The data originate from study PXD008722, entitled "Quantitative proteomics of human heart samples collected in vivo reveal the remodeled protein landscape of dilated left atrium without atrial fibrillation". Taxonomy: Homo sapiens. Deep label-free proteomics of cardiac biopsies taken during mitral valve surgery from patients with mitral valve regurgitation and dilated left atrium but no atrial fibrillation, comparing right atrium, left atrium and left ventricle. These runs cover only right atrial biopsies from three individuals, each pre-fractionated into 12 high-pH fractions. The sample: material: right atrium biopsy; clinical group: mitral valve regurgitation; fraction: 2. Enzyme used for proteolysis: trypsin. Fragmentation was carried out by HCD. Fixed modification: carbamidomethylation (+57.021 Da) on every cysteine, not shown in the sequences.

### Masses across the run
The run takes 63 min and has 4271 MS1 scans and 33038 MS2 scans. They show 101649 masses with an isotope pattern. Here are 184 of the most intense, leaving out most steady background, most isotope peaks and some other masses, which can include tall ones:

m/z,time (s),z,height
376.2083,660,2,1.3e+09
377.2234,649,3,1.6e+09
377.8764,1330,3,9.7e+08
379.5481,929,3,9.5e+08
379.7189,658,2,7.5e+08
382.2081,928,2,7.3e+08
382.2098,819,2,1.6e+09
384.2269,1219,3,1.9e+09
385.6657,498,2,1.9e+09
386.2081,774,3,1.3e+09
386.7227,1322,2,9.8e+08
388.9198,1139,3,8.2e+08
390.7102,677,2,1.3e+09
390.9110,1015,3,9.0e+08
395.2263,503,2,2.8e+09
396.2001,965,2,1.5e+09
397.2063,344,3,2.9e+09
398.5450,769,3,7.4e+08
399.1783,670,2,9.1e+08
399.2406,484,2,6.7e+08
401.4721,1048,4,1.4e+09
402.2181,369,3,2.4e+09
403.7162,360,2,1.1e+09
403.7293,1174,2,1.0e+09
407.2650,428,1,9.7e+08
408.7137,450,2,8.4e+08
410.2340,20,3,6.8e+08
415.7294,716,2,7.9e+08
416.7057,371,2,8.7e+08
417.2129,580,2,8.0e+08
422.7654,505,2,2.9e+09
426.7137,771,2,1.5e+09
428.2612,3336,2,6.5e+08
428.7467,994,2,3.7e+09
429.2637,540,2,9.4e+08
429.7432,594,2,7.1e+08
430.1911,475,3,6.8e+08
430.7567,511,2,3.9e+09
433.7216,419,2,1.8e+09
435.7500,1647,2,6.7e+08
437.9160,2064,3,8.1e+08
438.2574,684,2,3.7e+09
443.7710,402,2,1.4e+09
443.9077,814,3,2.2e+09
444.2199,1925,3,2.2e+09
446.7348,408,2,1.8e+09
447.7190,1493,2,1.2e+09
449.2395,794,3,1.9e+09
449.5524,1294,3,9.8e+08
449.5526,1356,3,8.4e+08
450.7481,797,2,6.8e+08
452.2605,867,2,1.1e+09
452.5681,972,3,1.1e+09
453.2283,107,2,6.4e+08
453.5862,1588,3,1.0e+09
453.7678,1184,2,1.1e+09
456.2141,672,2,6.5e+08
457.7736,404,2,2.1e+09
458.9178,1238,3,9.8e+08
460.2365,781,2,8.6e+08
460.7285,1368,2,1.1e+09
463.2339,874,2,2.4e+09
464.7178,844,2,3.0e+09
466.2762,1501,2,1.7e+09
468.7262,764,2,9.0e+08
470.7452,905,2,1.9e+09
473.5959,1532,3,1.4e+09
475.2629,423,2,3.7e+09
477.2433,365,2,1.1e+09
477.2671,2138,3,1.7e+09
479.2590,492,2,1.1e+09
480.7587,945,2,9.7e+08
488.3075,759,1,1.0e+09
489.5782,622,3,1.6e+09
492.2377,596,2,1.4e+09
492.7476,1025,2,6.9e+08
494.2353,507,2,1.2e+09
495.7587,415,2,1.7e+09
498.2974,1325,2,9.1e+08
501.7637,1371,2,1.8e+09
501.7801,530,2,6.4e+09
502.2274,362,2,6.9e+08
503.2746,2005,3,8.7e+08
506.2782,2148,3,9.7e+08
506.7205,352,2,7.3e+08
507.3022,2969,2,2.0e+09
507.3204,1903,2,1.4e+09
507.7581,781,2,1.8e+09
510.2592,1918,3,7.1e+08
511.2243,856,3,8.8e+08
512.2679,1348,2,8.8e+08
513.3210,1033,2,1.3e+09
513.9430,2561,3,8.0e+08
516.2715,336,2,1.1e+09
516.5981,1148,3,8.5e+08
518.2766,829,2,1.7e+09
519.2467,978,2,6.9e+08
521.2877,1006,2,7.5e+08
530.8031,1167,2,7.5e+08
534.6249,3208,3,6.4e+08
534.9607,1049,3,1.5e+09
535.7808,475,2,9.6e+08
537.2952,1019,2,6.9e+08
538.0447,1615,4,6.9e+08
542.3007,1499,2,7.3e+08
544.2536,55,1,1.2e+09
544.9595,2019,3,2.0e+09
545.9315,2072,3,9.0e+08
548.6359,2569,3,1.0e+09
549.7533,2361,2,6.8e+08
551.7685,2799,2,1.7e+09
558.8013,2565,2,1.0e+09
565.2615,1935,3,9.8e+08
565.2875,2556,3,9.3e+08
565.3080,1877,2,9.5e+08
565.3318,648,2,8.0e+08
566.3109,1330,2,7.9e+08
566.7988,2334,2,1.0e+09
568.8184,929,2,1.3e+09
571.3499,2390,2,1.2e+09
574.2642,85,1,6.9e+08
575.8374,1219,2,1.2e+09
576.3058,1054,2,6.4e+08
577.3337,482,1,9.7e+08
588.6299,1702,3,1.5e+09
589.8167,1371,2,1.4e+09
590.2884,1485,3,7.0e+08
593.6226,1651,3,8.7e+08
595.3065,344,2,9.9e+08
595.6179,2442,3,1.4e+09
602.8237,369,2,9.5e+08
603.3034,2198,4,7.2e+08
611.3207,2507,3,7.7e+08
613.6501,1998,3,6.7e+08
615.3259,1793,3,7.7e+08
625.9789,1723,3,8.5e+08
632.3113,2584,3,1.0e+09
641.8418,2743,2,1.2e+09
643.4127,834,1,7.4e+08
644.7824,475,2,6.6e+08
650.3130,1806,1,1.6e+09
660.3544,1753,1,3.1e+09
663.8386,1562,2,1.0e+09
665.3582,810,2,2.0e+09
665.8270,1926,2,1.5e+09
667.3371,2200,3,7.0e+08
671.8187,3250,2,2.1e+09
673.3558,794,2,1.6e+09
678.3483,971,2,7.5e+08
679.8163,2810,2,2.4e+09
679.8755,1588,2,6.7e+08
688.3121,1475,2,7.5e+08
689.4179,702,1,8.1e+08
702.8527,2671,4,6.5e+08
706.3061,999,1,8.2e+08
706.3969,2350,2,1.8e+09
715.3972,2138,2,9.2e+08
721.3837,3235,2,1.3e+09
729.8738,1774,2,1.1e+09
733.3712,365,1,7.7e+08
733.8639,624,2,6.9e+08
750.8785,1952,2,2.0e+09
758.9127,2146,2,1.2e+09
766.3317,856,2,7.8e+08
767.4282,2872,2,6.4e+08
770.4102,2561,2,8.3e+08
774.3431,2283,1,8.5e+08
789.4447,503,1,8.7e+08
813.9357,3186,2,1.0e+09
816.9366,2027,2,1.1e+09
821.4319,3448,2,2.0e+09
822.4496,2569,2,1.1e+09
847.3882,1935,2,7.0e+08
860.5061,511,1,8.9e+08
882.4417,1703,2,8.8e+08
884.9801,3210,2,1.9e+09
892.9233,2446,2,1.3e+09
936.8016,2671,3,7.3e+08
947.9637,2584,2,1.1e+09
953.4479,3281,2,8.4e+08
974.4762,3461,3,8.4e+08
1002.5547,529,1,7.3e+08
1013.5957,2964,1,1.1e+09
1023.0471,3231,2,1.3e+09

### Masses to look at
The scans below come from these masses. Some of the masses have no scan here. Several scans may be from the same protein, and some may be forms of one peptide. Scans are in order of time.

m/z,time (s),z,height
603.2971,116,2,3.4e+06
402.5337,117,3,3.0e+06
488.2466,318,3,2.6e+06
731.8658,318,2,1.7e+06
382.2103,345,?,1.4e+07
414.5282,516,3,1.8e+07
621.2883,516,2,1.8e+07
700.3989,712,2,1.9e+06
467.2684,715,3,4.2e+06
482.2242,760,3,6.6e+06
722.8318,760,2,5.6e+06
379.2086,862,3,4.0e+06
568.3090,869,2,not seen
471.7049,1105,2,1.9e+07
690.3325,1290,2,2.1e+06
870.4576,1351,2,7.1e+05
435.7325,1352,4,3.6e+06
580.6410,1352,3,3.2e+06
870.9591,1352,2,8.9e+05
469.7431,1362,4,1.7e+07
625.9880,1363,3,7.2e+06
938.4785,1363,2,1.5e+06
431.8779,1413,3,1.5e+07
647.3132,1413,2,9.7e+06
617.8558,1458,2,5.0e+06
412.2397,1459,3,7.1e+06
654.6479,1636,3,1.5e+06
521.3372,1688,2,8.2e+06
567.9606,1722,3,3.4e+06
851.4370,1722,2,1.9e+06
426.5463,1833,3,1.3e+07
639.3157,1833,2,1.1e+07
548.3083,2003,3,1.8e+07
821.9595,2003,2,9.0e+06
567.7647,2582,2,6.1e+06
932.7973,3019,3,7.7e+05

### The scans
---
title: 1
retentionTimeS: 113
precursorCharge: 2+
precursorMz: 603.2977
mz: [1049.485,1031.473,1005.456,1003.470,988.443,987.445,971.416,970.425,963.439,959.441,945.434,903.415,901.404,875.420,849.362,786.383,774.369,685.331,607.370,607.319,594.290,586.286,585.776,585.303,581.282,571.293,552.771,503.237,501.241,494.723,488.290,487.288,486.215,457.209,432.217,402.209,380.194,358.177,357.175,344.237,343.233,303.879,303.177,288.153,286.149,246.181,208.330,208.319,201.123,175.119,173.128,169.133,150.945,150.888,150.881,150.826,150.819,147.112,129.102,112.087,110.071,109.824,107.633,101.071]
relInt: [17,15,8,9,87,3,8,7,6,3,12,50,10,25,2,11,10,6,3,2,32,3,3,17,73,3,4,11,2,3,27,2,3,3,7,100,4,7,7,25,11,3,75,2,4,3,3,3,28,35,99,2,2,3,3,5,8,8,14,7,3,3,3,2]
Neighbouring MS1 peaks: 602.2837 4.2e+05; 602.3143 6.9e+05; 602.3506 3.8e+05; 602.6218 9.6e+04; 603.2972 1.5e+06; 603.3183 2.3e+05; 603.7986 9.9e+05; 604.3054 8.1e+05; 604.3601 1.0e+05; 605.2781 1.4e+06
Rank 1: TVSDTNREQR
Match confidence: 0.99
Alternatives: none in contention
Fragment assignments:
| m/z | ion |
|---|---|
| 175.12 | y1 |
| 303.18 | y2 |
| 432.22 | y3 |
| 402.21 | y6²⁺ |
| 503.24 | y8²⁺ |
| 552.77 | y9²⁺ |
| 201.12 | b2 |
| 288.15 | b3 |
| 774.37 | b7 |
| 903.42 | b8 |
| 1031.47 | b9 |
| 286.15 | y2-NH3 |
| 571.29 | y4-NH3 |
| 685.33 | y5-NH3 |
| 786.38 | y6-NH3 |
| 901.40 | y7-NH3 |
| 988.44 | y8-NH3 |
| 494.72 | y8-NH3²⁺ |
| 486.22 | b5-H2O |
| 173.13 | a2 |
| 875.42 | a8 |
| 1003.47 | a9 |
| 594.29 | precursor-H2O²⁺ |
| 501.24 | internal TNRE |
| 101.07 | immonium Q |
| 112.09 | immonium R-NH3 |

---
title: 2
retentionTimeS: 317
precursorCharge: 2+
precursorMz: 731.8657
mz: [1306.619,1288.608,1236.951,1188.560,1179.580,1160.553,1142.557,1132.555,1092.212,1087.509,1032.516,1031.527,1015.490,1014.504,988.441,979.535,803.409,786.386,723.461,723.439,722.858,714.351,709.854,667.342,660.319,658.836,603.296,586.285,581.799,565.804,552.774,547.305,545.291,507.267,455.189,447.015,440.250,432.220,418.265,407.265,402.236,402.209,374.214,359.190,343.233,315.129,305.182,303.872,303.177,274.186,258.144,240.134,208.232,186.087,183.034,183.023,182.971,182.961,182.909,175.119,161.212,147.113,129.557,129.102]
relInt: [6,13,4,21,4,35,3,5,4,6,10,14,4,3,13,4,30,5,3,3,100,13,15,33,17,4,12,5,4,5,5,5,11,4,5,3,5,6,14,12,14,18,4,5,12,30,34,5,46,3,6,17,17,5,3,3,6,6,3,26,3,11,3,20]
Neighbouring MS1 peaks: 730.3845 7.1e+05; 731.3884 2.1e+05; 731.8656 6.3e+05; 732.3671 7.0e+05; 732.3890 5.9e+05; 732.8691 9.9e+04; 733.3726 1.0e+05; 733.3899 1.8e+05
Against scan 1, the neutral mass is about 257.14 Da heavier. The peaks in common include that scan's y1, y2, y3, y6²⁺ and y9²⁺. Moved by the same mass: that scan's b3 to 545.29 (b5 here), b8 to 1160.55 (b10 here), b9 to 1288.61 (b11 here).
Rank 1: EKTVSDTNREQR
Match confidence: 0.99
Alternatives: none in contention
Fragment assignments:
| m/z | ion |
|---|---|
| 175.12 | y1 |
| 303.18 | y2 |
| 432.22 | y3 |
| 803.41 | y6 |
| 402.21 | y6²⁺ |
| 552.77 | y9²⁺ |
| 603.30 | y10²⁺ |
| 667.34 | y11²⁺ |
| 258.14 | b2 |
| 359.19 | b3 |
| 545.29 | b5 |
| 660.32 | b6 |
| 1160.55 | b10 |
| 1288.61 | b11 |
| 786.39 | y6-NH3 |
| 988.44 | y8-NH3 |
| 1087.51 | y9-NH3 |
| 1188.56 | y10-NH3 |
| 658.84 | y11-NH3²⁺ |
| 240.13 | b2-H2O |
| 440.25 | b4-H2O |
| 1132.56 | a10 |
| 722.86 | precursor-H2O²⁺ |

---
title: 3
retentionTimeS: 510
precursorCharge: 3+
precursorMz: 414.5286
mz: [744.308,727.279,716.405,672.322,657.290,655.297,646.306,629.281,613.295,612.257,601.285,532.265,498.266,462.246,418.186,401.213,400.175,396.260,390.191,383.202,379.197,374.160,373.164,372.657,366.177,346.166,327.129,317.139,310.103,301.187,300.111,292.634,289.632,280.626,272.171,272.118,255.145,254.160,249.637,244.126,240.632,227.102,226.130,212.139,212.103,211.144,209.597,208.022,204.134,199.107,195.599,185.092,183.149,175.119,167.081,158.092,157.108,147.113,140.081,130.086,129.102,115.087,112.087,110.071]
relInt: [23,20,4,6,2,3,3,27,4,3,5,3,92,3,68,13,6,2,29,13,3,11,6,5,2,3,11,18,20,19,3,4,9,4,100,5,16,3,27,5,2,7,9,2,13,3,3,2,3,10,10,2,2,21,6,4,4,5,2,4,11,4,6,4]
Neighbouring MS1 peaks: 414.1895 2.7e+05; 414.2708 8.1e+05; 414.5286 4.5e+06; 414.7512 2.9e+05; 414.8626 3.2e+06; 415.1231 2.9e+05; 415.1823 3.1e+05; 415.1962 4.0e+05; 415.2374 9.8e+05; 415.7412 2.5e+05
Rank 1: RCTPNDPEPR
Match confidence: 0.99
Alternatives: none in contention
Fragment assignments:
| m/z | ion |
|---|---|
| 175.12 | y1 |
| 272.17 | y2 |
| 401.21 | y3 |
| 498.27 | y4 |
| 249.64 | y4²⁺ |
| 613.30 | y5 |
| 317.14 | b2 |
| 418.19 | b3 |
| 209.60 | b3²⁺ |
| 629.28 | b5 |
| 744.31 | b6 |
| 372.66 | b6²⁺ |
| 157.11 | y1-H2O |
| 158.09 | y1-NH3 |
| 254.16 | y2-H2O |
| 255.15 | y2-NH3 |
| 383.20 | y3-H2O |
| 240.63 | y4-H2O²⁺ |
| 300.11 | b2-NH3 |
| 400.18 | b3-H2O |
| 612.26 | b5-NH3 |
| 727.28 | b6-NH3 |
| 390.19 | a3 |
| 601.29 | a5 |
| 199.11 | internal TP |
| 212.10 | internal PN |
| 227.10 | internal PE |
| 327.13 | internal PND |
| 112.09 | immonium R-NH3 |

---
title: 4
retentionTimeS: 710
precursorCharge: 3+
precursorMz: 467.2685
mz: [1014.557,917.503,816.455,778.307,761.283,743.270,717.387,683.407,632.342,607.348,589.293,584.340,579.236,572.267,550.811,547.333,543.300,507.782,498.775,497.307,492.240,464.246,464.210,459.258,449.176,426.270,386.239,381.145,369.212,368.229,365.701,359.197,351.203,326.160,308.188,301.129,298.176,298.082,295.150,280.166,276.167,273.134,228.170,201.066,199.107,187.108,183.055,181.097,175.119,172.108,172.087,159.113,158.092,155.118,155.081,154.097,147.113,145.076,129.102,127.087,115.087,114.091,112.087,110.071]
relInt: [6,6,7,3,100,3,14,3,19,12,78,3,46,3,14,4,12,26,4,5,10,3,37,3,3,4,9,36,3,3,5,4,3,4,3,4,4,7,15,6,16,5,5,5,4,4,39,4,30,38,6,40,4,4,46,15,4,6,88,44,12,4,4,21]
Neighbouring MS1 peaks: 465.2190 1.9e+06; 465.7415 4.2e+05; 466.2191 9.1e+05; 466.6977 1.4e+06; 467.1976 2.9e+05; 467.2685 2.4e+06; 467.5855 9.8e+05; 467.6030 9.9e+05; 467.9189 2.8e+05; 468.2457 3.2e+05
Rank 1: SVKAPTVKPSETR
Match confidence: 0.99
Alternatives: none in contention
Fragment assignments:
| m/z | ion |
|---|---|
| 175.12 | y1 |
| 276.17 | y2 |
| 492.24 | y4 |
| 589.29 | y5 |
| 295.15 | y5²⁺ |
| 717.39 | y6 |
| 359.20 | y6²⁺ |
| 816.46 | y7 |
| 917.50 | y8 |
| 459.26 | y8²⁺ |
| 1014.56 | y9 |
| 507.78 | y9²⁺ |
| 543.30 | y10²⁺ |
| 607.35 | y11²⁺ |
| 187.11 | b2 |
| 386.24 | b4 |
| 584.34 | b6 |
| 683.41 | b7 |
| 158.09 | y1-NH3 |
| 572.27 | y5-NH3 |
| 498.78 | y9-H2O²⁺ |
| 298.18 | b3-NH3 |
| 368.23 | b4-H2O |
| 369.21 | b4-NH3 |
| 159.11 | a2 |
| 426.27 | internal PTVK |
| 112.09 | immonium R-NH3 |

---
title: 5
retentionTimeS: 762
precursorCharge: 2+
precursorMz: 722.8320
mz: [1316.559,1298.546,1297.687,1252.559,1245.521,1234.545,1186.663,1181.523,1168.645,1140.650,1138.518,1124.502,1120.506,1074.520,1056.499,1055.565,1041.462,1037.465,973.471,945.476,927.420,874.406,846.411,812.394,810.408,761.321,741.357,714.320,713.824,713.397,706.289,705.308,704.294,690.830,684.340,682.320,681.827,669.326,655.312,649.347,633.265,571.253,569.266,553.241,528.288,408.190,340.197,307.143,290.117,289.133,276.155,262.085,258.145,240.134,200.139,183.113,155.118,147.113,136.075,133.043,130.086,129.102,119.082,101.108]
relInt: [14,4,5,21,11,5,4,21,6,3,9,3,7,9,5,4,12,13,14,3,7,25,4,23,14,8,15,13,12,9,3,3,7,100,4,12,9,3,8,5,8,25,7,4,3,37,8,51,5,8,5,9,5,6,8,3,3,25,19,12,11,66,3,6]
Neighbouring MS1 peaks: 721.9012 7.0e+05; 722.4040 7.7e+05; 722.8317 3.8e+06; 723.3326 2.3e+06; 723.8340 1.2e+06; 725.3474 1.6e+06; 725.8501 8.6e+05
Rank 1: KAGM[+15.9949]NDAGLYTCK
Match confidence: 0.99
Alternatives: none in contention
Fragment assignments:
| m/z | ion |
|---|---|
| 147.11 | y1 |
| 307.14 | y2 |
| 408.19 | y3 |
| 571.25 | y4 |
| 684.34 | y5 |
| 741.36 | y6 |
| 812.39 | y7 |
| 927.42 | y8 |
| 1041.46 | y9 |
| 1245.52 | y11 |
| 1316.56 | y12 |
| 200.14 | b2 |
| 633.27 | b6 |
| 761.32 | b8 |
| 874.41 | b9 |
| 1037.47 | b10 |
| 1138.52 | b11 |
| 1298.55 | b12 |
| 129.10 | y1-H2O |
| 130.09 | y1-NH3 |
| 289.13 | y2-H2O |
| 290.12 | y2-NH3 |
| 553.24 | y4-H2O |
| 1124.50 | y10-CH4SO |
| 1181.52 | y11-CH4SO |
| 1252.56 | y12-CH4SO |
| 183.11 | b2-NH3 |
| 240.13 | b3-NH3 |
| 340.20 | b4-CH4SO |
| 569.27 | b6-CH4SO |
| 810.41 | b9-CH4SO |
| 973.47 | b10-CH4SO |
| 1074.52 | b11-CH4SO |
| 1120.51 | b11-H2O |
| 1234.55 | b12-CH4SO |
| 101.11 | a1 |
| 846.41 | a9 |
| 690.83 | precursor-CH4SO²⁺ |
| 713.82 | precursor-H2O²⁺ |
| 714.32 | precursor-NH3²⁺ |
| 262.09 | internal M[+15.9949]N |
| 133.04 | immonium C(cam) |
| 136.08 | immonium Y |

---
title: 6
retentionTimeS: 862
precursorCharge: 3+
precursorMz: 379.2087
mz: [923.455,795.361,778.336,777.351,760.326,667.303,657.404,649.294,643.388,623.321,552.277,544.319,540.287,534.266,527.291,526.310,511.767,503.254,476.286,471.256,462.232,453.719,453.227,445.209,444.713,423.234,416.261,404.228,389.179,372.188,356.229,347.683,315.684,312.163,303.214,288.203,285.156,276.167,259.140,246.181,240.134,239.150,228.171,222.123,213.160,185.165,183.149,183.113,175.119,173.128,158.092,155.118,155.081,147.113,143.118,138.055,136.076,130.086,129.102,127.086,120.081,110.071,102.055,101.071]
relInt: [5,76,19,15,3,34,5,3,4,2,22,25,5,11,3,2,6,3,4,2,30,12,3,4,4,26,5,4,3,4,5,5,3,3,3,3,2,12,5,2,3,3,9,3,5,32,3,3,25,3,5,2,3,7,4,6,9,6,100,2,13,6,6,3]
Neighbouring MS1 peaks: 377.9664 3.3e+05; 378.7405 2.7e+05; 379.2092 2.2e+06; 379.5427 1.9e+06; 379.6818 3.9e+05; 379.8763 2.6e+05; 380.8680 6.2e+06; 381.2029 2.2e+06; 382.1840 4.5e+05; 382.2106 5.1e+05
Rank 1: IVKQDEFTR
Match confidence: 0.99
Alternatives: none in contention
Fragment assignments:
| m/z | ion |
|---|---|
| 175.12 | y1 |
| 276.17 | y2 |
| 423.23 | y3 |
| 552.28 | y4 |
| 667.30 | y5 |
| 795.36 | y6 |
| 923.46 | y7 |
| 462.23 | y7²⁺ |
| 511.77 | y8²⁺ |
| 213.16 | b2 |
| 158.09 | y1-NH3 |
| 259.14 | y2-NH3 |
| 534.27 | y4-H2O |
| 649.29 | y5-H2O |
| 777.35 | y6-H2O |
| 778.34 | y6-NH3 |
| 389.18 | y6-H2O²⁺ |
| 453.23 | y7-H2O²⁺ |
| 453.72 | y7-NH3²⁺ |
| 503.25 | y8-NH3²⁺ |
| 185.17 | a2 |
| 228.17 | internal VK |
| 356.23 | internal VKQ |
| 372.19 | internal KQD |
| 471.26 | internal VKQD |
| 101.07 | immonium Q |
| 102.06 | immonium E |
| 120.08 | immonium F |

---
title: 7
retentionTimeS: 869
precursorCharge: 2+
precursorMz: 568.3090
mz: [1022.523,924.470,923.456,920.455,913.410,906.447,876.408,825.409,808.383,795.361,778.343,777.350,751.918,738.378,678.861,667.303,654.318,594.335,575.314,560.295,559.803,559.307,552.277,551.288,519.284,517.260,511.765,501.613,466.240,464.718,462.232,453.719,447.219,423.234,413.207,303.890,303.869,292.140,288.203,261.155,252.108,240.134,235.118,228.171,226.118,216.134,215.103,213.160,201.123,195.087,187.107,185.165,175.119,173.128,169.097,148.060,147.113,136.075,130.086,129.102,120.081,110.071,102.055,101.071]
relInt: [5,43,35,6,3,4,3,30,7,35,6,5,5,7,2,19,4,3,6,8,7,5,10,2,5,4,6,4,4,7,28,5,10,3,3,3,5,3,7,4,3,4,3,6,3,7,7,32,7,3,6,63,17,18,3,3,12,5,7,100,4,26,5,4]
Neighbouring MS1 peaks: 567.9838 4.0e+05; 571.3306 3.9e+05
The same neutral mass as scan 6, in a different charge state and at about the same time. Shared peaks include that scan's y1, y3, y4, y5, y6, y7, y7²⁺ and y8²⁺.
Rank 1: IVKQDEFTR
Match confidence: 0.99
Alternatives: none in contention
Fragment assignments:
| m/z | ion |
|---|---|
| 175.12 | y1 |
| 423.23 | y3 |
| 552.28 | y4 |
| 667.30 | y5 |
| 795.36 | y6 |
| 923.46 | y7 |
| 462.23 | y7²⁺ |
| 1022.52 | y8 |
| 511.77 | y8²⁺ |
| 213.16 | b2 |
| 777.35 | y6-H2O |
| 453.72 | y7-NH3²⁺ |
| 185.17 | a2 |
| 559.31 | precursor-H2O²⁺ |
| 228.17 | internal VK |
| 101.07 | immonium Q |
| 102.06 | immonium E |
| 120.08 | immonium F |

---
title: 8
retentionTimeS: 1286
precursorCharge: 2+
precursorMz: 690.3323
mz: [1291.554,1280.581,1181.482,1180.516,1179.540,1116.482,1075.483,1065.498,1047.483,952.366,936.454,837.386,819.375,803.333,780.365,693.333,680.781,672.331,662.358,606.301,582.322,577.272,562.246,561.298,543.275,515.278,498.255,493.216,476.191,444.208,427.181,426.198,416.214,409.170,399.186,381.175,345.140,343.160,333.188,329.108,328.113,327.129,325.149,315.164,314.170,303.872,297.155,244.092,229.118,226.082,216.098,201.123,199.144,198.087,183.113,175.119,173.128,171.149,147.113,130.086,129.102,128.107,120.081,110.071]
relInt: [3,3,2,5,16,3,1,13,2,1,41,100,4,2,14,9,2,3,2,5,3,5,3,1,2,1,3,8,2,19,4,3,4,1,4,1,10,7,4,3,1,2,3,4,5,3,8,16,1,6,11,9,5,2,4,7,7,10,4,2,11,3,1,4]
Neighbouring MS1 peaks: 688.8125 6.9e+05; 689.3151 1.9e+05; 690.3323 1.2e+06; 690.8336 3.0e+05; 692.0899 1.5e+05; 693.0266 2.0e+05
Rank 1: VTNEVGSSICSAR
Match confidence: 0.99
Alternatives: none in contention
Fragment assignments:
| m/z | ion |
|---|---|
| 175.12 | y1 |
| 333.19 | y3 |
| 493.22 | y4 |
| 606.30 | y5 |
| 693.33 | y6 |
| 780.37 | y7 |
| 837.39 | y8 |
| 936.45 | y9 |
| 1065.50 | y10 |
| 1179.54 | y11 |
| 1280.58 | y12 |
| 201.12 | b2 |
| 315.16 | b3 |
| 444.21 | b4 |
| 543.28 | b5 |
| 1047.48 | b10 |
| 476.19 | y4-NH3 |
| 819.38 | y8-H2O |
| 183.11 | b2-H2O |
| 297.16 | b3-H2O |
| 426.20 | b4-H2O |
| 427.18 | b4-NH3 |
| 173.13 | a2 |
| 416.21 | a4 |
| 515.28 | a5 |
| 198.09 | internal TN-H2O |
| 216.10 | internal TN |
| 226.08 | internal NE-H2O |
| 229.12 | internal EV |
| 244.09 | internal NE |
| 325.15 | internal NEV-H2O |
| 327.13 | internal TNE-H2O |
| 343.16 | internal NEV |
| 345.14 | internal TNE |

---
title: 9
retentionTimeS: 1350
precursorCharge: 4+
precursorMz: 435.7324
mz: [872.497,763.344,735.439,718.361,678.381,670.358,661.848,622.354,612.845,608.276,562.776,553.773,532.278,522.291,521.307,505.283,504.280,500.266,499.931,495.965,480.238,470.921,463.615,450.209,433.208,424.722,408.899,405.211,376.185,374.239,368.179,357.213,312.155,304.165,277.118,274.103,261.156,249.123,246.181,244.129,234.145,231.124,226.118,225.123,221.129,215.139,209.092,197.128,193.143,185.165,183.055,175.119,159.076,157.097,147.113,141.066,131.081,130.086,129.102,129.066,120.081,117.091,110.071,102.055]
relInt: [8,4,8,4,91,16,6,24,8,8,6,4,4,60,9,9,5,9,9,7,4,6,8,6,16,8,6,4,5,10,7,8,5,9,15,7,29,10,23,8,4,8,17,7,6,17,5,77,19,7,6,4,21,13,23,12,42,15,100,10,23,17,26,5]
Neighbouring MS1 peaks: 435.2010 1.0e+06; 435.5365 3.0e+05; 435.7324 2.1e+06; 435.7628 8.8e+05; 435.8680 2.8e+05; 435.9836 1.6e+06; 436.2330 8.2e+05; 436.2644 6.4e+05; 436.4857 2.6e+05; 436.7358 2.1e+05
Rank 1: ELSADSKHHITFINK
Match confidence: 0.99
Alternatives: none in contention
Fragment assignments:
| m/z | ion |
|---|---|
| 147.11 | y1 |
| 261.16 | y2 |
| 131.08 | y2²⁺ |
| 374.24 | y3 |
| 521.31 | y4 |
| 622.35 | y5 |
| 735.44 | y6 |
| 872.50 | y7 |
| 505.28 | y8²⁺ |
| 612.85 | y10²⁺ |
| 408.90 | y10³⁺ |
| 670.36 | y11²⁺ |
| 470.92 | y12³⁺ |
| 499.93 | y13³⁺ |
| 129.10 | y1-H2O |
| 130.09 | y1-NH3 |
| 244.13 | y2-NH3 |
| 357.21 | y3-NH3 |
| 504.28 | y4-NH3 |
| 661.85 | y11-NH3²⁺ |
| 225.12 | b2-H2O |
| 312.16 | b3-H2O |
| 102.06 | a1 |
| 215.14 | a2 |
| 274.10 | internal SAD |
| 110.07 | immonium H |
| 120.08 | immonium F |
| 500.27 | y13³⁺ 13C |

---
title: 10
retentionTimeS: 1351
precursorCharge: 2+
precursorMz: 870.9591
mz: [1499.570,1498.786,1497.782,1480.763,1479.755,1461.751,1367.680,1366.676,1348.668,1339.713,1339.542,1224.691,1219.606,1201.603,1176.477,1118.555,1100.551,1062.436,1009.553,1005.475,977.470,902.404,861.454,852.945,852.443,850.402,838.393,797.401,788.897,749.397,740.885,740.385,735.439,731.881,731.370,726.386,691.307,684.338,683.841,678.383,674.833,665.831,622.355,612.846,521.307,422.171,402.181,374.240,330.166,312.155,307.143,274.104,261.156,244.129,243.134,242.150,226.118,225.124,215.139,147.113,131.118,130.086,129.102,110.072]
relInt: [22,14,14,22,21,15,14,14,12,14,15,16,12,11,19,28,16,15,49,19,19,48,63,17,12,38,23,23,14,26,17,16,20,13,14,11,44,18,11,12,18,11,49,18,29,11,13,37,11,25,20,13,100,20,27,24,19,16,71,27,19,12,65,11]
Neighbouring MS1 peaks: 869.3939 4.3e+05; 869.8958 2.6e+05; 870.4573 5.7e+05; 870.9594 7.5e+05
Rank 1: ELSADSKHHITFINK as its M+1 isotope
Match confidence: 0.99
Alternatives: none in contention
Fragment assignments:
| m/z | ion |
|---|---|
| 147.11 | y1 |
| 261.16 | y2 |
| 374.24 | y3 |
| 521.31 | y4 |
| 622.36 | y5 |
| 735.44 | y6 |
| 1009.55 | y8 |
| 1224.69 | y10 |
| 612.85 | y10²⁺ |
| 1339.71 | y11 |
| 1497.78 | y13 |
| 749.40 | y13²⁺ |
| 243.13 | b2 |
| 330.17 | b3 |
| 1005.48 | b9 |
| 1118.56 | b10 |
| 1219.61 | b11 |
| 1366.68 | b12 |
| 683.84 | b12²⁺ |
| 1479.76 | b13 |
| 740.39 | b13²⁺ |
| 797.40 | b14²⁺ |
| 129.10 | y1-H2O |
| 130.09 | y1-NH3 |
| 244.13 | y2-NH3 |
| 1480.76 | y13-NH3 |
| 740.89 | y13-NH3²⁺ |
| 225.12 | b2-H2O |
| 312.16 | b3-H2O |
| 850.40 | b8-H2O |
| 1100.55 | b10-H2O |
| 1201.60 | b11-H2O |
| 1348.67 | b12-H2O |
| 674.83 | b12-H2O²⁺ |
| 1461.75 | b13-H2O |
| 788.90 | b14-NH3²⁺ |
| 215.14 | a2 |
| 861.45 | precursor-H2O²⁺ |
| 274.10 | internal SAD |
| 110.07 | immonium H |
| 684.34 | b12²⁺ 13C |
| 1367.68 | b12 13C |
| 1498.79 | y13 13C |

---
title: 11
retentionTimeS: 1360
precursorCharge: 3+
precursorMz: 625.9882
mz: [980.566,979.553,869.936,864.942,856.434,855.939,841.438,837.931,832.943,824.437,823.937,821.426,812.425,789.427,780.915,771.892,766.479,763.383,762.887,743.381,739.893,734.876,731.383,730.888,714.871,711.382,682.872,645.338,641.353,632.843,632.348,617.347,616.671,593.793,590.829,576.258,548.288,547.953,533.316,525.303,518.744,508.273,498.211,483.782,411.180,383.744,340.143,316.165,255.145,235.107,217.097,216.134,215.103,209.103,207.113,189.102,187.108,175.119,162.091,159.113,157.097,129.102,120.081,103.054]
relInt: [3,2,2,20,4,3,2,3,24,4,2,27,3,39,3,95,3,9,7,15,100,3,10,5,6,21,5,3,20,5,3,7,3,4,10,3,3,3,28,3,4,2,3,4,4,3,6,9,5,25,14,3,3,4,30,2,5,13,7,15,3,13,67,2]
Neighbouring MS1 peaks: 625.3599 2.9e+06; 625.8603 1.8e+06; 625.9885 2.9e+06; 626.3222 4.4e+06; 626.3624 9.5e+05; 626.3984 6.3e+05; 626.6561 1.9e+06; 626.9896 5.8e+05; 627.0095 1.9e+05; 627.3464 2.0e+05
Rank 1: FSVGGM[+15.9949]TDVAEIKGHRR
Match confidence: 0.99
Alternatives: none in contention
Fragment assignments:
| m/z | ion |
|---|---|
| 175.12 | y1 |
| 525.30 | y4 |
| 766.48 | y6 |
| 383.74 | y6²⁺ |
| 483.78 | y8²⁺ |
| 533.32 | y9²⁺ |
| 590.83 | y10²⁺ |
| 641.35 | y11²⁺ |
| 714.87 | y12²⁺ |
| 743.38 | y13²⁺ |
| 771.89 | y14²⁺ |
| 821.43 | y15²⁺ |
| 547.95 | y15³⁺ |
| 864.94 | y16²⁺ |
| 235.11 | b2 |
| 508.27 | y4-NH3 |
| 632.35 | y11-H2O²⁺ |
| 632.84 | y11-NH3²⁺ |
| 682.87 | y12-CH4SO²⁺ |
| 711.38 | y13-CH4SO²⁺ |
| 734.88 | y13-NH3²⁺ |
| 739.89 | y14-CH4SO²⁺ |
| 762.89 | y14-H2O²⁺ |
| 763.38 | y14-NH3²⁺ |
| 789.43 | y15-CH4SO²⁺ |
| 812.43 | y15-H2O²⁺ |
| 832.94 | y16-CH4SO²⁺ |
| 855.94 | y16-H2O²⁺ |
| 856.43 | y16-NH3²⁺ |
| 217.10 | b2-H2O |
| 316.17 | b3-H2O |
| 207.11 | a2 |
| 129.10 | internal VG-CO |
| 157.10 | internal VG |
| 159.11 | internal SV-CO |
| 187.11 | internal SV |
| 215.10 | internal DV |
| 120.08 | immonium F |
| 548.29 | y15³⁺ 13C |

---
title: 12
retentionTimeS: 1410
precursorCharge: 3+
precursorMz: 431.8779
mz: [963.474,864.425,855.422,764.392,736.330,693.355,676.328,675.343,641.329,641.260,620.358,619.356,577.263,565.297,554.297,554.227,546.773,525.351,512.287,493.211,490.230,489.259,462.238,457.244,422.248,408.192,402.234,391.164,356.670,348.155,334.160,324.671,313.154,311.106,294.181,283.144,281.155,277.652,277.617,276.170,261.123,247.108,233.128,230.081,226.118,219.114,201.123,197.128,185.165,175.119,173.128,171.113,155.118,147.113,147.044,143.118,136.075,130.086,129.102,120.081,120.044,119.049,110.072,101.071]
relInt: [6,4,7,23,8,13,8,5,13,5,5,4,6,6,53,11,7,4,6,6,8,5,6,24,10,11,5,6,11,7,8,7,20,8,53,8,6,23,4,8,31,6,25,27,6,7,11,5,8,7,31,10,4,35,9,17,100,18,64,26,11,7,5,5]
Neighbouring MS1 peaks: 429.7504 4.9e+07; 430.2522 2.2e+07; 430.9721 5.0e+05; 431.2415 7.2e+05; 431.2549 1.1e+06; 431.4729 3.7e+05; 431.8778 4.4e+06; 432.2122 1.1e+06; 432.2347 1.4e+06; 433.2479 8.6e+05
Rank 1: YM[+15.9949]KDVSPYFK
Match confidence: 0.99
Alternatives: none in contention
Fragment assignments:
| m/z | ion |
|---|---|
| 147.11 | y1 |
| 294.18 | y2 |
| 457.24 | y3 |
| 554.30 | y4 |
| 277.65 | y4²⁺ |
| 641.33 | y5 |
| 855.42 | y7 |
| 311.11 | b2 |
| 554.23 | b4 |
| 277.62 | b4²⁺ |
| 129.10 | y1-H2O |
| 130.09 | y1-NH3 |
| 276.17 | y2-H2O |
| 247.11 | b2-CH4SO |
| 490.23 | b4-CH4SO |
| 676.33 | b6-CH4SO |
| 233.13 | internal PY-CO |
| 261.12 | internal PY |
| 348.16 | internal SPY |
| 391.16 | internal M[+15.9949]KD |
| 408.19 | internal PYF |
| 120.08 | immonium F |
| 136.08 | immonium Y |

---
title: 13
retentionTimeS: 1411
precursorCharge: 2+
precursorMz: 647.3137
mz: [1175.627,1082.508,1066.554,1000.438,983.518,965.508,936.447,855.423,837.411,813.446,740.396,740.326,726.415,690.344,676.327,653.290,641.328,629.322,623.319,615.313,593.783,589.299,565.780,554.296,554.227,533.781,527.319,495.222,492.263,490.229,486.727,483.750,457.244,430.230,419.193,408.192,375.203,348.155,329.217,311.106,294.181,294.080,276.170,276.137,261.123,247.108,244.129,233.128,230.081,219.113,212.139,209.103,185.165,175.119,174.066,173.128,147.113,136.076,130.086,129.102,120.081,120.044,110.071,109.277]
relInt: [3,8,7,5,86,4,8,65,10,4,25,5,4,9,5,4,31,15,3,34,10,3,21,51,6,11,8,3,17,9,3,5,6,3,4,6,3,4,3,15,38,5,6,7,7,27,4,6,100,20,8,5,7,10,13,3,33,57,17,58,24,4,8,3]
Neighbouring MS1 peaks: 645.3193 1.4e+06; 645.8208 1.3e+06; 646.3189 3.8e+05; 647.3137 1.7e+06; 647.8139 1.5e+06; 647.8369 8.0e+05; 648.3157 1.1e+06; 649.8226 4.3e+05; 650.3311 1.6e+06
Same neutral mass as scan 12, at another charge and at about the same time. Recurring here: scan 12's b2, b4, y1, y2, y3, y4, y5 and y7.
Rank 1: YM[+15.9949]KDVSPYFK
Match confidence: 0.99
Alternatives: none in contention
Fragment assignments:
| m/z | ion |
|---|---|
| 147.11 | y1 |
| 294.18 | y2 |
| 457.24 | y3 |
| 554.30 | y4 |
| 641.33 | y5 |
| 740.40 | y6 |
| 855.42 | y7 |
| 983.52 | y8 |
| 492.26 | y8²⁺ |
| 565.78 | y9²⁺ |
| 311.11 | b2 |
| 554.23 | b4 |
| 653.29 | b5 |
| 740.33 | b6 |
| 419.19 | b7²⁺ |
| 1000.44 | b8 |
| 129.10 | y1-H2O |
| 130.09 | y1-NH3 |
| 276.17 | y2-H2O |
| 623.32 | y5-H2O |
| 837.41 | y7-H2O |
| 965.51 | y8-H2O |
| 483.75 | y8-NH3²⁺ |
| 1066.55 | y9-CH4SO |
| 533.78 | y9-CH4SO²⁺ |
| 247.11 | b2-CH4SO |
| 375.20 | b3-CH4SO |
| 490.23 | b4-CH4SO |
| 589.30 | b5-CH4SO |
| 676.33 | b6-CH4SO |
| 936.45 | b8-CH4SO |
| 615.31 | precursor-CH4SO²⁺ |
| 233.13 | internal PY-CO |
| 244.13 | internal KD |
| 261.12 | internal PY |
| 276.14 | internal M[+15.9949]K |
| 348.16 | internal SPY |
| 408.19 | internal PYF |
| 430.23 | internal KDVS |
| 495.22 | internal SPYF |
| 120.08 | immonium F |
| 136.08 | immonium Y |

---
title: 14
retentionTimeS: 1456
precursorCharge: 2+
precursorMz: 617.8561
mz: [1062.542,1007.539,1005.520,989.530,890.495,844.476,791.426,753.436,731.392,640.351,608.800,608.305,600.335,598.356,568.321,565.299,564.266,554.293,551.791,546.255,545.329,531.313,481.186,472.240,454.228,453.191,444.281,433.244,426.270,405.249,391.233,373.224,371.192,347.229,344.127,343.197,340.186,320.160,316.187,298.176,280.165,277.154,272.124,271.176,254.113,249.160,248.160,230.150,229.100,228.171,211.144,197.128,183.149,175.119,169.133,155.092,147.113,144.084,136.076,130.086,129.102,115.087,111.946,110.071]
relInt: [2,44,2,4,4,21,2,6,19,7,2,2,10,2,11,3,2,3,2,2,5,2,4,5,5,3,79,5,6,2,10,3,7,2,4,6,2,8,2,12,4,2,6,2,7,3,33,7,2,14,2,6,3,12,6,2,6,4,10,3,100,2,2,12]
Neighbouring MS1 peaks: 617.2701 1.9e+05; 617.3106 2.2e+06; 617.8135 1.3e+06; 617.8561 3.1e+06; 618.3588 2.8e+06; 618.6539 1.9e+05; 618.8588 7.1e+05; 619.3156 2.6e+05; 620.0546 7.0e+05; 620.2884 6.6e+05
Rank 1: VKYLDATPVTK
Match confidence: 0.99
Alternatives: none in contention
Fragment assignments:
| m/z | ion |
|---|---|
| 147.11 | y1 |
| 248.16 | y2 |
| 347.23 | y3 |
| 444.28 | y4 |
| 545.33 | y5 |
| 731.39 | y7 |
| 844.48 | y8 |
| 1007.54 | y9 |
| 568.32 | y10²⁺ |
| 228.17 | b2 |
| 391.23 | b3 |
| 791.43 | b7 |
| 129.10 | y1-H2O |
| 130.09 | y1-NH3 |
| 230.15 | y2-H2O |
| 426.27 | y4-H2O |
| 598.36 | y6-H2O |
| 989.53 | y9-H2O |
| 211.14 | b2-NH3 |
| 373.22 | b3-H2O |
| 169.13 | internal PV-CO |
| 197.13 | internal PV |
| 249.16 | internal YL-CO |
| 277.15 | internal YL |
| 280.17 | internal TPV-H2O |
| 298.18 | internal TPV |
| 405.25 | internal KYL |
| 136.08 | immonium Y |

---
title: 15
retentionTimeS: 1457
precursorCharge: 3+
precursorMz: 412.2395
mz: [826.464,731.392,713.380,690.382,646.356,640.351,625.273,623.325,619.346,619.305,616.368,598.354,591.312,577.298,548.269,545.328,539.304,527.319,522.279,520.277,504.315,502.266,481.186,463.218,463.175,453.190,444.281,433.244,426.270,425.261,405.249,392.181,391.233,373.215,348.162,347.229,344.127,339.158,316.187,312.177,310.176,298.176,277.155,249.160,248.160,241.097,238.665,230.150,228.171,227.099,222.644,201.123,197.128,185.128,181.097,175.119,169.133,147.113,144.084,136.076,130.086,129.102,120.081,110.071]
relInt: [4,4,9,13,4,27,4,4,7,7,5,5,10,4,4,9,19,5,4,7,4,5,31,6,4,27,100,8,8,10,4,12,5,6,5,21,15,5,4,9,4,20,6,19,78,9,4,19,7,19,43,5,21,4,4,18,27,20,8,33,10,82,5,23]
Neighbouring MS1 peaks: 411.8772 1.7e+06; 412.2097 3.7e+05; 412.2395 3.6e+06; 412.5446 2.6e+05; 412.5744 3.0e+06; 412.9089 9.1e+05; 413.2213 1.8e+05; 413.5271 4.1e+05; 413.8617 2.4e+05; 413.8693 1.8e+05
The same neutral mass as scan 14, in a different charge state and at about the same time. The peaks in common include scan 14's b2, b3, y1, y2, y3, y4, y5 and y7.
Rank 1: VKYLDATPVTK
Match confidence: 0.99
Alternatives: none in contention
Fragment assignments:
| m/z | ion |
|---|---|
| 147.11 | y1 |
| 248.16 | y2 |
| 347.23 | y3 |
| 444.28 | y4 |
| 222.64 | y4²⁺ |
| 545.33 | y5 |
| 616.37 | y6 |
| 731.39 | y7 |
| 228.17 | b2 |
| 391.23 | b3 |
| 504.32 | b4 |
| 619.35 | b5 |
| 310.18 | b5²⁺ |
| 690.38 | b6 |
| 129.10 | y1-H2O |
| 130.09 | y1-NH3 |
| 230.15 | y2-H2O |
| 426.27 | y4-H2O |
| 527.32 | y5-H2O |
| 598.35 | y6-H2O |
| 713.38 | y7-H2O |
| 826.46 | y8-H2O |
| 169.13 | internal PV-CO |
| 197.13 | internal PV |
| 201.12 | internal VT |
| 249.16 | internal YL-CO |
| 277.16 | internal YL |
| 298.18 | internal TPV |
| 392.18 | internal YLD |
| 405.25 | internal KYL |
| 463.22 | internal YLDA |
| 520.28 | internal KYLD |
| 136.08 | immonium Y |

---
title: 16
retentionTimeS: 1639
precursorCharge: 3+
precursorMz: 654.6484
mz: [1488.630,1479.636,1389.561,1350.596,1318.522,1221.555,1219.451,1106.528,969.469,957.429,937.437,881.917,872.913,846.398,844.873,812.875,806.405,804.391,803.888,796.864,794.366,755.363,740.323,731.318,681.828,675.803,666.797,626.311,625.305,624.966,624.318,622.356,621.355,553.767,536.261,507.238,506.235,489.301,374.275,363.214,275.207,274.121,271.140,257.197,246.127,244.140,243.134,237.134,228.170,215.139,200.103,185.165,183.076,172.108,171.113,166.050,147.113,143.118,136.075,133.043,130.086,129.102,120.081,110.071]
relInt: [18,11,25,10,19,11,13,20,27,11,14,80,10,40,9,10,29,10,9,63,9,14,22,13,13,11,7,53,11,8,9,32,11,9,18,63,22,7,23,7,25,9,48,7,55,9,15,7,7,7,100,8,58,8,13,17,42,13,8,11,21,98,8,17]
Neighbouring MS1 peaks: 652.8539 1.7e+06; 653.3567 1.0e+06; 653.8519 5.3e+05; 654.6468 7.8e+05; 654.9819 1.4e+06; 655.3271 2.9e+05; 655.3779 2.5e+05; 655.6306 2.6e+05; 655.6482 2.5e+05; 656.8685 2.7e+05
Rank 1: AQAVLEEDHYGMEDVKK
Match confidence: 0.99
Alternatives: none in contention
Fragment assignments:
| m/z | ion |
|---|---|
| 147.11 | y1 |
| 275.21 | y2 |
| 374.28 | y3 |
| 489.30 | y4 |
| 806.41 | y7 |
| 969.47 | y8 |
| 1106.53 | y9 |
| 553.77 | y9²⁺ |
| 1221.56 | y10 |
| 1350.60 | y11 |
| 675.80 | y11²⁺ |
| 1479.64 | y12 |
| 740.32 | y12²⁺ |
| 796.86 | y13²⁺ |
| 846.40 | y14²⁺ |
| 881.92 | y15²⁺ |
| 200.10 | b2 |
| 271.14 | b3 |
| 129.10 | y1-H2O |
| 130.09 | y1-NH3 |
| 257.20 | y2-H2O |
| 666.80 | y11-H2O²⁺ |
| 731.32 | y12-H2O²⁺ |
| 872.91 | y15-H2O²⁺ |
| 937.44 | y16-NH3²⁺ |
| 183.08 | b2-NH3 |
| 172.11 | a2 |
| 143.12 | internal AV-CO |
| 171.11 | internal AV |
| 215.14 | internal LE-CO |
| 228.17 | internal VK |
| 243.13 | internal LE |
| 110.07 | immonium H |
| 136.08 | immonium Y |

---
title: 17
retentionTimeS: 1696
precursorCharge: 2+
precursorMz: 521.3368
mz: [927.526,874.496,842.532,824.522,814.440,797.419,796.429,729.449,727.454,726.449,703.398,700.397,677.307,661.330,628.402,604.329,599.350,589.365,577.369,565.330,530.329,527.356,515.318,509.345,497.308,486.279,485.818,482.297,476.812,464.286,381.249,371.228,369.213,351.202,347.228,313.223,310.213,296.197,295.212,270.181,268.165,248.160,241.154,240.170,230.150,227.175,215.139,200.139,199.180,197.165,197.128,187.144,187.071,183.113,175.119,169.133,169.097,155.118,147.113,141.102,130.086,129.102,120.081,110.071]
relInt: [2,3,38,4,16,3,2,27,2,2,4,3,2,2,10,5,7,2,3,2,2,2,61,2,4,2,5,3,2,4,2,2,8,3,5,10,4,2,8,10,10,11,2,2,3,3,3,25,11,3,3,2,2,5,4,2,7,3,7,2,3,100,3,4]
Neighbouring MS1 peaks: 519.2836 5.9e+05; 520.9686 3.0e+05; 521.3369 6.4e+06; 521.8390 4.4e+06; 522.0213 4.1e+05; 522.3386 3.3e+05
Rank 1: AKLTIPAVTK
Match confidence: 0.99
Alternatives: none in contention
Fragment assignments:
| m/z | ion |
|---|---|
| 147.11 | y1 |
| 248.16 | y2 |
| 347.23 | y3 |
| 515.32 | y5 |
| 628.40 | y6 |
| 729.45 | y7 |
| 842.53 | y8 |
| 485.82 | y9²⁺ |
| 200.14 | b2 |
| 313.22 | b3 |
| 527.36 | b5 |
| 129.10 | y1-H2O |
| 130.09 | y1-NH3 |
| 230.15 | y2-H2O |
| 497.31 | y5-H2O |
| 824.52 | y8-H2O |
| 476.81 | y9-H2O²⁺ |
| 183.11 | b2-NH3 |
| 295.21 | b3-H2O |
| 296.20 | b3-NH3 |
| 509.35 | b5-H2O |
| 141.10 | internal PA-CO |
| 169.10 | internal PA |
| 187.14 | internal LT-CO |
| 197.13 | internal LT-H2O |
| 215.14 | internal LT |
| 268.17 | internal PAV |
| 369.21 | internal PAVT |
| 381.25 | internal IPAV |
Likely co-fragmented peptide: IINTPEVVR (2+), giving y1 175.12, b2 227.18, y5 599.35, y6 700.40, y7 814.44, y8 927.53

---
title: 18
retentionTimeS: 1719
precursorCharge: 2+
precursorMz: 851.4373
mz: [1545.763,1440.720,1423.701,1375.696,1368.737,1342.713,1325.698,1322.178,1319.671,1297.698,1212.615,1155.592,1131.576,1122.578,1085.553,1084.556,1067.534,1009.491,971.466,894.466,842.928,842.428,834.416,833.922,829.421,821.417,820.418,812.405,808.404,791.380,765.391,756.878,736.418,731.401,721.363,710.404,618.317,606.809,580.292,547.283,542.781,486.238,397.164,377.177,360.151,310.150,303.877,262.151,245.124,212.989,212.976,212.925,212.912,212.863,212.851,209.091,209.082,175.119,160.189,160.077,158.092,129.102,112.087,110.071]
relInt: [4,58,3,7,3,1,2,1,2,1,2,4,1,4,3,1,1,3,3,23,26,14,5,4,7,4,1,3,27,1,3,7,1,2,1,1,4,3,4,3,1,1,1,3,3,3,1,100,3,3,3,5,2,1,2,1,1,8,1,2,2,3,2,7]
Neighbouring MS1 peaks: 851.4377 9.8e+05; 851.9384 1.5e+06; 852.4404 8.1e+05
Rank 1: ATHGGRIDYIAGLDSR
Match confidence: 0.99
Alternatives: none in contention
Fragment assignments:
| m/z | ion |
|---|---|
| 175.12 | y1 |
| 262.15 | y2 |
| 377.18 | y3 |
| 547.28 | y5 |
| 618.32 | y6 |
| 731.40 | y7 |
| 894.47 | y8 |
| 1009.49 | y9 |
| 1122.58 | y10 |
| 765.39 | y14²⁺ |
| 310.15 | b3 |
| 580.29 | b6 |
| 808.40 | b8 |
| 971.47 | b9 |
| 486.24 | b9²⁺ |
| 1084.56 | b10 |
| 542.78 | b10²⁺ |
| 1155.59 | b11 |
| 1212.62 | b12 |
| 606.81 | b12²⁺ |
| 1325.70 | b13 |
| 1440.72 | b14 |
| 158.09 | y1-NH3 |
| 245.12 | y2-NH3 |
| 360.15 | y3-NH3 |
| 1375.70 | y13-NH3 |
| 756.88 | y14-NH3²⁺ |
| 791.38 | b8-NH3 |
| 1067.53 | b10-NH3 |
| 1423.70 | b14-NH3 |
| 1297.70 | a13 |
| 842.43 | precursor-H2O²⁺ |
| 842.93 | precursor-NH3²⁺ |
| 110.07 | immonium H |
| 112.09 | immonium R-NH3 |

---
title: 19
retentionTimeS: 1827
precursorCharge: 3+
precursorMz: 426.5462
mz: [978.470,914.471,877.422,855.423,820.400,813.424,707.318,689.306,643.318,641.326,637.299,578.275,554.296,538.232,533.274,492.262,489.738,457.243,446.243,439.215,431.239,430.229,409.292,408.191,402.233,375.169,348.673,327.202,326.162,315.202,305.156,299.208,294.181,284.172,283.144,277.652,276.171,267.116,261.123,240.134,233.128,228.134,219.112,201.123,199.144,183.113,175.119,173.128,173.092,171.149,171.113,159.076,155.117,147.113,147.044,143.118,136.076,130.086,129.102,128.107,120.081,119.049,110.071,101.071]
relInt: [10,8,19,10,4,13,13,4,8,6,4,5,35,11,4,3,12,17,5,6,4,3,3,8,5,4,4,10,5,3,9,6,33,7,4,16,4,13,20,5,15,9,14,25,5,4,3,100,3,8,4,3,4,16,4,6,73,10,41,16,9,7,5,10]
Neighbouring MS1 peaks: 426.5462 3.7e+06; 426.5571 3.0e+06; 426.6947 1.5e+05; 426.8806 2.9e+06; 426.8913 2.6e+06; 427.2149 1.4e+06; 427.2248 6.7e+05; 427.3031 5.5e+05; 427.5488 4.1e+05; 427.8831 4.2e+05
Against scan 12, the neutral mass is about 16.00 Da lighter. The peaks in common include scan 12's y1, y2, y3, y4, y4²⁺, y5 and y7. Shifted by that mass: that scan's b4 to 538.23.
Rank 1: YMKDVSPYFK
Match confidence: 0.99
Alternatives: none in contention
Fragment assignments:
| m/z | ion |
|---|---|
| 147.11 | y1 |
| 294.18 | y2 |
| 457.24 | y3 |
| 554.30 | y4 |
| 277.65 | y4²⁺ |
| 641.33 | y5 |
| 855.42 | y7 |
| 492.26 | y8²⁺ |
| 538.23 | b4 |
| 637.30 | b5 |
| 129.10 | y1-H2O |
| 130.09 | y1-NH3 |
| 276.17 | y2-H2O |
| 267.12 | a2 |
| 375.17 | internal MKD |
| 408.19 | internal PYF |
| 430.23 | internal KDVS |
| 120.08 | immonium F |
| 136.08 | immonium Y |
Likely co-fragmented peptide: TVVTGIEM[+15.9949]FHK (3+), giving b2 201.12, y2 284.17, y3 431.24, y4 578.28, y5 707.32, y6 820.40, y7 877.42, y8 978.47

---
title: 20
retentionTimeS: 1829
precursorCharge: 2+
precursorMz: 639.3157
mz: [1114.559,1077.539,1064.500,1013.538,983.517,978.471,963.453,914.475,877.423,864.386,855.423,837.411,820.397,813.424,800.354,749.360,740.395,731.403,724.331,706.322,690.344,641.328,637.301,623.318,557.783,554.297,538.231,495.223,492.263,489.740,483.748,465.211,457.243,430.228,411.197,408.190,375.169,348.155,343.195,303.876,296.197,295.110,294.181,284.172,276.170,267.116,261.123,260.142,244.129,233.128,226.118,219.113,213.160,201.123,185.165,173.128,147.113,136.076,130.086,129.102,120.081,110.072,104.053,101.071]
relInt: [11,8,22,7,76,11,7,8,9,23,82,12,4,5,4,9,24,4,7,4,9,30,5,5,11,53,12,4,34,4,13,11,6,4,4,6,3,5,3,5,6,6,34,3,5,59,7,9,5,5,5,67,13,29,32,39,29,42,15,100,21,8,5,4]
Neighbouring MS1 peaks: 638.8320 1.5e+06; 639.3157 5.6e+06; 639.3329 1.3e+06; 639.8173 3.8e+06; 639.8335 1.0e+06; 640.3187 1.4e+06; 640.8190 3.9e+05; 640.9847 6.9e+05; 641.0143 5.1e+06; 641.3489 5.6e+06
The same neutral mass as scan 19, in a different charge state and at about the same time. Recurring here: scan 19's b5, y1, y2, y3, y4, y5, y7 and y8²⁺.
Rank 1: YMKDVSPYFK
Match confidence: 0.99
Alternatives: none in contention
Fragment assignments:
| m/z | ion |
|---|---|
| 147.11 | y1 |
| 294.18 | y2 |
| 457.24 | y3 |
| 554.30 | y4 |
| 641.33 | y5 |
| 740.40 | y6 |
| 855.42 | y7 |
| 983.52 | y8 |
| 492.26 | y8²⁺ |
| 1114.56 | y9 |
| 557.78 | y9²⁺ |
| 295.11 | b2 |
| 538.23 | b4 |
| 637.30 | b5 |
| 724.33 | b6 |
| 411.20 | b7²⁺ |
| 129.10 | y1-H2O |
| 130.09 | y1-NH3 |
| 276.17 | y2-H2O |
| 623.32 | y5-H2O |
| 837.41 | y7-H2O |
| 483.75 | y8-NH3²⁺ |
| 706.32 | b6-H2O |
| 267.12 | a2 |
| 233.13 | internal PY-CO |
| 244.13 | internal KD |
| 260.14 | internal MK |
| 261.12 | internal PY |
| 343.20 | internal KDV |
| 348.16 | internal SPY |
| 375.17 | internal MKD |
| 408.19 | internal PYF |
| 430.23 | internal KDVS |
| 495.22 | internal SPYF |
| 104.05 | immonium M |
| 120.08 | immonium F |
| 136.08 | immonium Y |
Likely co-fragmented peptide: TVVTGIEM[+15.9949]FHK (2+), giving b2 201.12, y2 284.17, y6 820.40, y7 877.42, y8 978.47, y9 1077.54

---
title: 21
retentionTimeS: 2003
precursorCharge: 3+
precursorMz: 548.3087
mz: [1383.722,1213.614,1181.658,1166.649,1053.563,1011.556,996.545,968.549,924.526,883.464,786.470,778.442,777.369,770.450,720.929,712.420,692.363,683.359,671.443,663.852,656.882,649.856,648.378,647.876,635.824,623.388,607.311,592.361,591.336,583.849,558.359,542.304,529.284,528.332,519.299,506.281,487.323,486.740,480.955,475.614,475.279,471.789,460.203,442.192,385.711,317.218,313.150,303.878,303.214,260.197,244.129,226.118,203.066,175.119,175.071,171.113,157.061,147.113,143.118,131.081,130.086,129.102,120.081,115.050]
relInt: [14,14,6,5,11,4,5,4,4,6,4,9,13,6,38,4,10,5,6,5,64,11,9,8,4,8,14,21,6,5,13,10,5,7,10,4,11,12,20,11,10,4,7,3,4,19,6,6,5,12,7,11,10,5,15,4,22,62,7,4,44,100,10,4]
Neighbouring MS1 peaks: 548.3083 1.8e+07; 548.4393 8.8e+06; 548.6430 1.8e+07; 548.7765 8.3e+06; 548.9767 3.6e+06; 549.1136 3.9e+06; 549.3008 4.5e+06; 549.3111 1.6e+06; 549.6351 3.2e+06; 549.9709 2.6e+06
Rank 1: SDKEQLRDIAGIGLK
Match confidence: 0.99
Alternatives: none in contention
Fragment assignments:
| m/z | ion |
|---|---|
| 147.11 | y1 |
| 260.20 | y2 |
| 317.22 | y3 |
| 487.32 | y5 |
| 558.36 | y6 |
| 671.44 | y7 |
| 786.47 | y8 |
| 471.79 | y9²⁺ |
| 528.33 | y10²⁺ |
| 592.36 | y11²⁺ |
| 656.88 | y12²⁺ |
| 720.93 | y13²⁺ |
| 480.96 | y13³⁺ |
| 778.44 | y14²⁺ |
| 519.30 | y14³⁺ |
| 203.07 | b2 |
| 460.20 | b4 |
| 486.74 | b8²⁺ |
| 1213.61 | b11 |
| 607.31 | b11²⁺ |
| 663.85 | b12²⁺ |
| 1383.72 | b13 |
| 692.36 | b13²⁺ |
| 129.10 | y1-H2O |
| 130.09 | y1-NH3 |
| 583.85 | y11-NH3²⁺ |
| 647.88 | y12-H2O²⁺ |
| 712.42 | y13-NH3²⁺ |
| 313.15 | b3-H2O |
| 442.19 | b4-H2O |
| 683.36 | b13-H2O²⁺ |
| 175.07 | a2 |
| 542.30 | precursor-H2O³⁺ |
| 143.12 | internal GI-CO |
| 171.11 | internal GI |
| 244.13 | internal DK |
| 648.38 | y12-H2O²⁺ 13C |

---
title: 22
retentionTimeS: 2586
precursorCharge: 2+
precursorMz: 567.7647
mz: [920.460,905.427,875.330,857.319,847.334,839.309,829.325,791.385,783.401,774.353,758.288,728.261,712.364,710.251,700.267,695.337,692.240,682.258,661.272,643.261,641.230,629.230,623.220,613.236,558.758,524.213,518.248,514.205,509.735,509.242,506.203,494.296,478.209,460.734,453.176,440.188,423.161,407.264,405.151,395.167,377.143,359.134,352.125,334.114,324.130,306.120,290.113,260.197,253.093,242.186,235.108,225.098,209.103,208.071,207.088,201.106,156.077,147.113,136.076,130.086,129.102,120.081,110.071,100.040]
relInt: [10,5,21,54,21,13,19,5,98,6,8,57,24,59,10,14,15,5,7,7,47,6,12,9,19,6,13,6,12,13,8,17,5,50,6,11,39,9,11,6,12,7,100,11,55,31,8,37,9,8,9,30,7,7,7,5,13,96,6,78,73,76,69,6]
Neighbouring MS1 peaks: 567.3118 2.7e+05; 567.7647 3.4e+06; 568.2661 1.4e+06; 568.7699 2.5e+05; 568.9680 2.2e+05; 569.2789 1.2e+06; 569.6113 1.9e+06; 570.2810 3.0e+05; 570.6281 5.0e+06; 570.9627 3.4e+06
Rank 1: unknown

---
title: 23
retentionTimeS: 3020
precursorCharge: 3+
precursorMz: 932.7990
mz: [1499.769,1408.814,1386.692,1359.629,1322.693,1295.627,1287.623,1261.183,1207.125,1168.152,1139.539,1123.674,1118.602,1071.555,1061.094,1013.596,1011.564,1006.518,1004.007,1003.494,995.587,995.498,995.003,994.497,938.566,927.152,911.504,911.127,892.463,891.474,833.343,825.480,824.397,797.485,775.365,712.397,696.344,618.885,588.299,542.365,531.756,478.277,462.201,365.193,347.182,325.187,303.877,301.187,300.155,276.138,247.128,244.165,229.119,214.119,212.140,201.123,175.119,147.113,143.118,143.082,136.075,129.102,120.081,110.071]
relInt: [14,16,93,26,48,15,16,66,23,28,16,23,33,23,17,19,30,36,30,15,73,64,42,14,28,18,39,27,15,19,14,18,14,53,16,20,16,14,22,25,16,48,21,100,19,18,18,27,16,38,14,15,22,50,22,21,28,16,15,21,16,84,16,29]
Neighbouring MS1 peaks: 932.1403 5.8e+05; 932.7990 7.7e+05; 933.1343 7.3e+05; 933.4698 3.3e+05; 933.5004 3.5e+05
Rank 1: TGTRHGVDTHLFSVESPQELAAWTR as its M+1 isotope
Match confidence: 0.75
Alternatives: none in contention
Fragment assignments:
| m/z | ion |
|---|---|
| 175.12 | y1 |
| 1071.56 | y9 |
| 1287.62 | y11 |
| 1386.69 | y12 |
| 824.40 | b8 |
| 531.76 | b10²⁺ |
| 588.30 | b11²⁺ |
| 696.34 | b13-H2O²⁺ |
| 110.07 | immonium H |
| 120.08 | immonium F |

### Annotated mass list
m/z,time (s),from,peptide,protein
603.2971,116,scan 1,TVSDTNREQR,TTN
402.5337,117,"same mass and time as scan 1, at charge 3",TVSDTNREQR,TTN
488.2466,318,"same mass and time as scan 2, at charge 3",EKTVSDTNREQR,TTN
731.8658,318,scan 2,EKTVSDTNREQR,TTN
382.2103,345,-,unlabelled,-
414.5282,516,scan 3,RCTPNDPEPR,SNTA1
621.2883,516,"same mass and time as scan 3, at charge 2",RCTPNDPEPR,SNTA1
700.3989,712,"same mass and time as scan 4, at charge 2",SVKAPTVKPSETR,TTN
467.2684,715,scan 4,SVKAPTVKPSETR,TTN
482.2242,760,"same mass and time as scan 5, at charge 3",KAGM[+15.9949]NDAGLYTCK,TTN
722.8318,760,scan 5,KAGM[+15.9949]NDAGLYTCK,TTN
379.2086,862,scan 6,IVKQDEFTR,TTN
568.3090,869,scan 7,IVKQDEFTR,TTN
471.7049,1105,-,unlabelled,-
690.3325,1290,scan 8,VTNEVGSSICSAR,TTN
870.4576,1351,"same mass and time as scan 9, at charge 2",ELSADSKHHITFINK,TTN
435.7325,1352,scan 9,ELSADSKHHITFINK,TTN
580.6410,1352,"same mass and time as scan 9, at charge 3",ELSADSKHHITFINK,TTN
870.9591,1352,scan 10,ELSADSKHHITFINK as its M+1 isotope,TTN
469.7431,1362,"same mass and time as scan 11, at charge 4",FSVGGM[+15.9949]TDVAEIKGHRR,LONP1
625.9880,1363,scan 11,FSVGGM[+15.9949]TDVAEIKGHRR,LONP1
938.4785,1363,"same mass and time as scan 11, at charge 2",FSVGGM[+15.9949]TDVAEIKGHRR,LONP1
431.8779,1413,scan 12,YM[+15.9949]KDVSPYFK,SNTA1
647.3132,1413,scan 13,YM[+15.9949]KDVSPYFK,SNTA1
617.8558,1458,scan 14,VKYLDATPVTK,TTN
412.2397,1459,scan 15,VKYLDATPVTK,TTN
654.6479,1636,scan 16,AQAVLEEDHYGMEDVKK,LONP1
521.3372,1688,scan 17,AKLTIPAVTK,TTN
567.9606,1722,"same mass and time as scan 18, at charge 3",ATHGGRIDYIAGLDSR,APRT
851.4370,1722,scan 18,ATHGGRIDYIAGLDSR,APRT
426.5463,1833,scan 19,YMKDVSPYFK,SNTA1
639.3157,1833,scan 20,YMKDVSPYFK,SNTA1
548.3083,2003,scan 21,SDKEQLRDIAGIGLK,CAND2
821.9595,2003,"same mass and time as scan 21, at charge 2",SDKEQLRDIAGIGLK,CAND2
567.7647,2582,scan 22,unlabelled,-
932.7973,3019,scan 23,TGTRHGVDTHLFSVESPQELAAWTR as its M+1 isotope (uncertain),"SNTA1, if the peptide is right"

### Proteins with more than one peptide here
- Scans 1, 2, 4, 5, 6, 7, 8, 9, 10, 14, 15 and 17: 9 peptides of Titin (TTN, Q8WZ42). These scans cover residues 63-72, 858-870, 3921-3932, 4227-4237, 5394-5406, 7611-7625, 8243-8251 and 9238-9250 of its 34350 residues.
- Scans 3, 12, 13, 19 and 20: 2 peptides of Alpha-1-syntrophin (SNTA1, Q13424). These scans cover residues 168-177 and 225-234 of its 505 residues. Scan 23 may belong here too.
- Scans 11 and 16: 2 peptides of Lon protease homolog, mitochondrial (LONP1, P36776). These scans cover residues 483-499 and 547-563 of its 959 residues.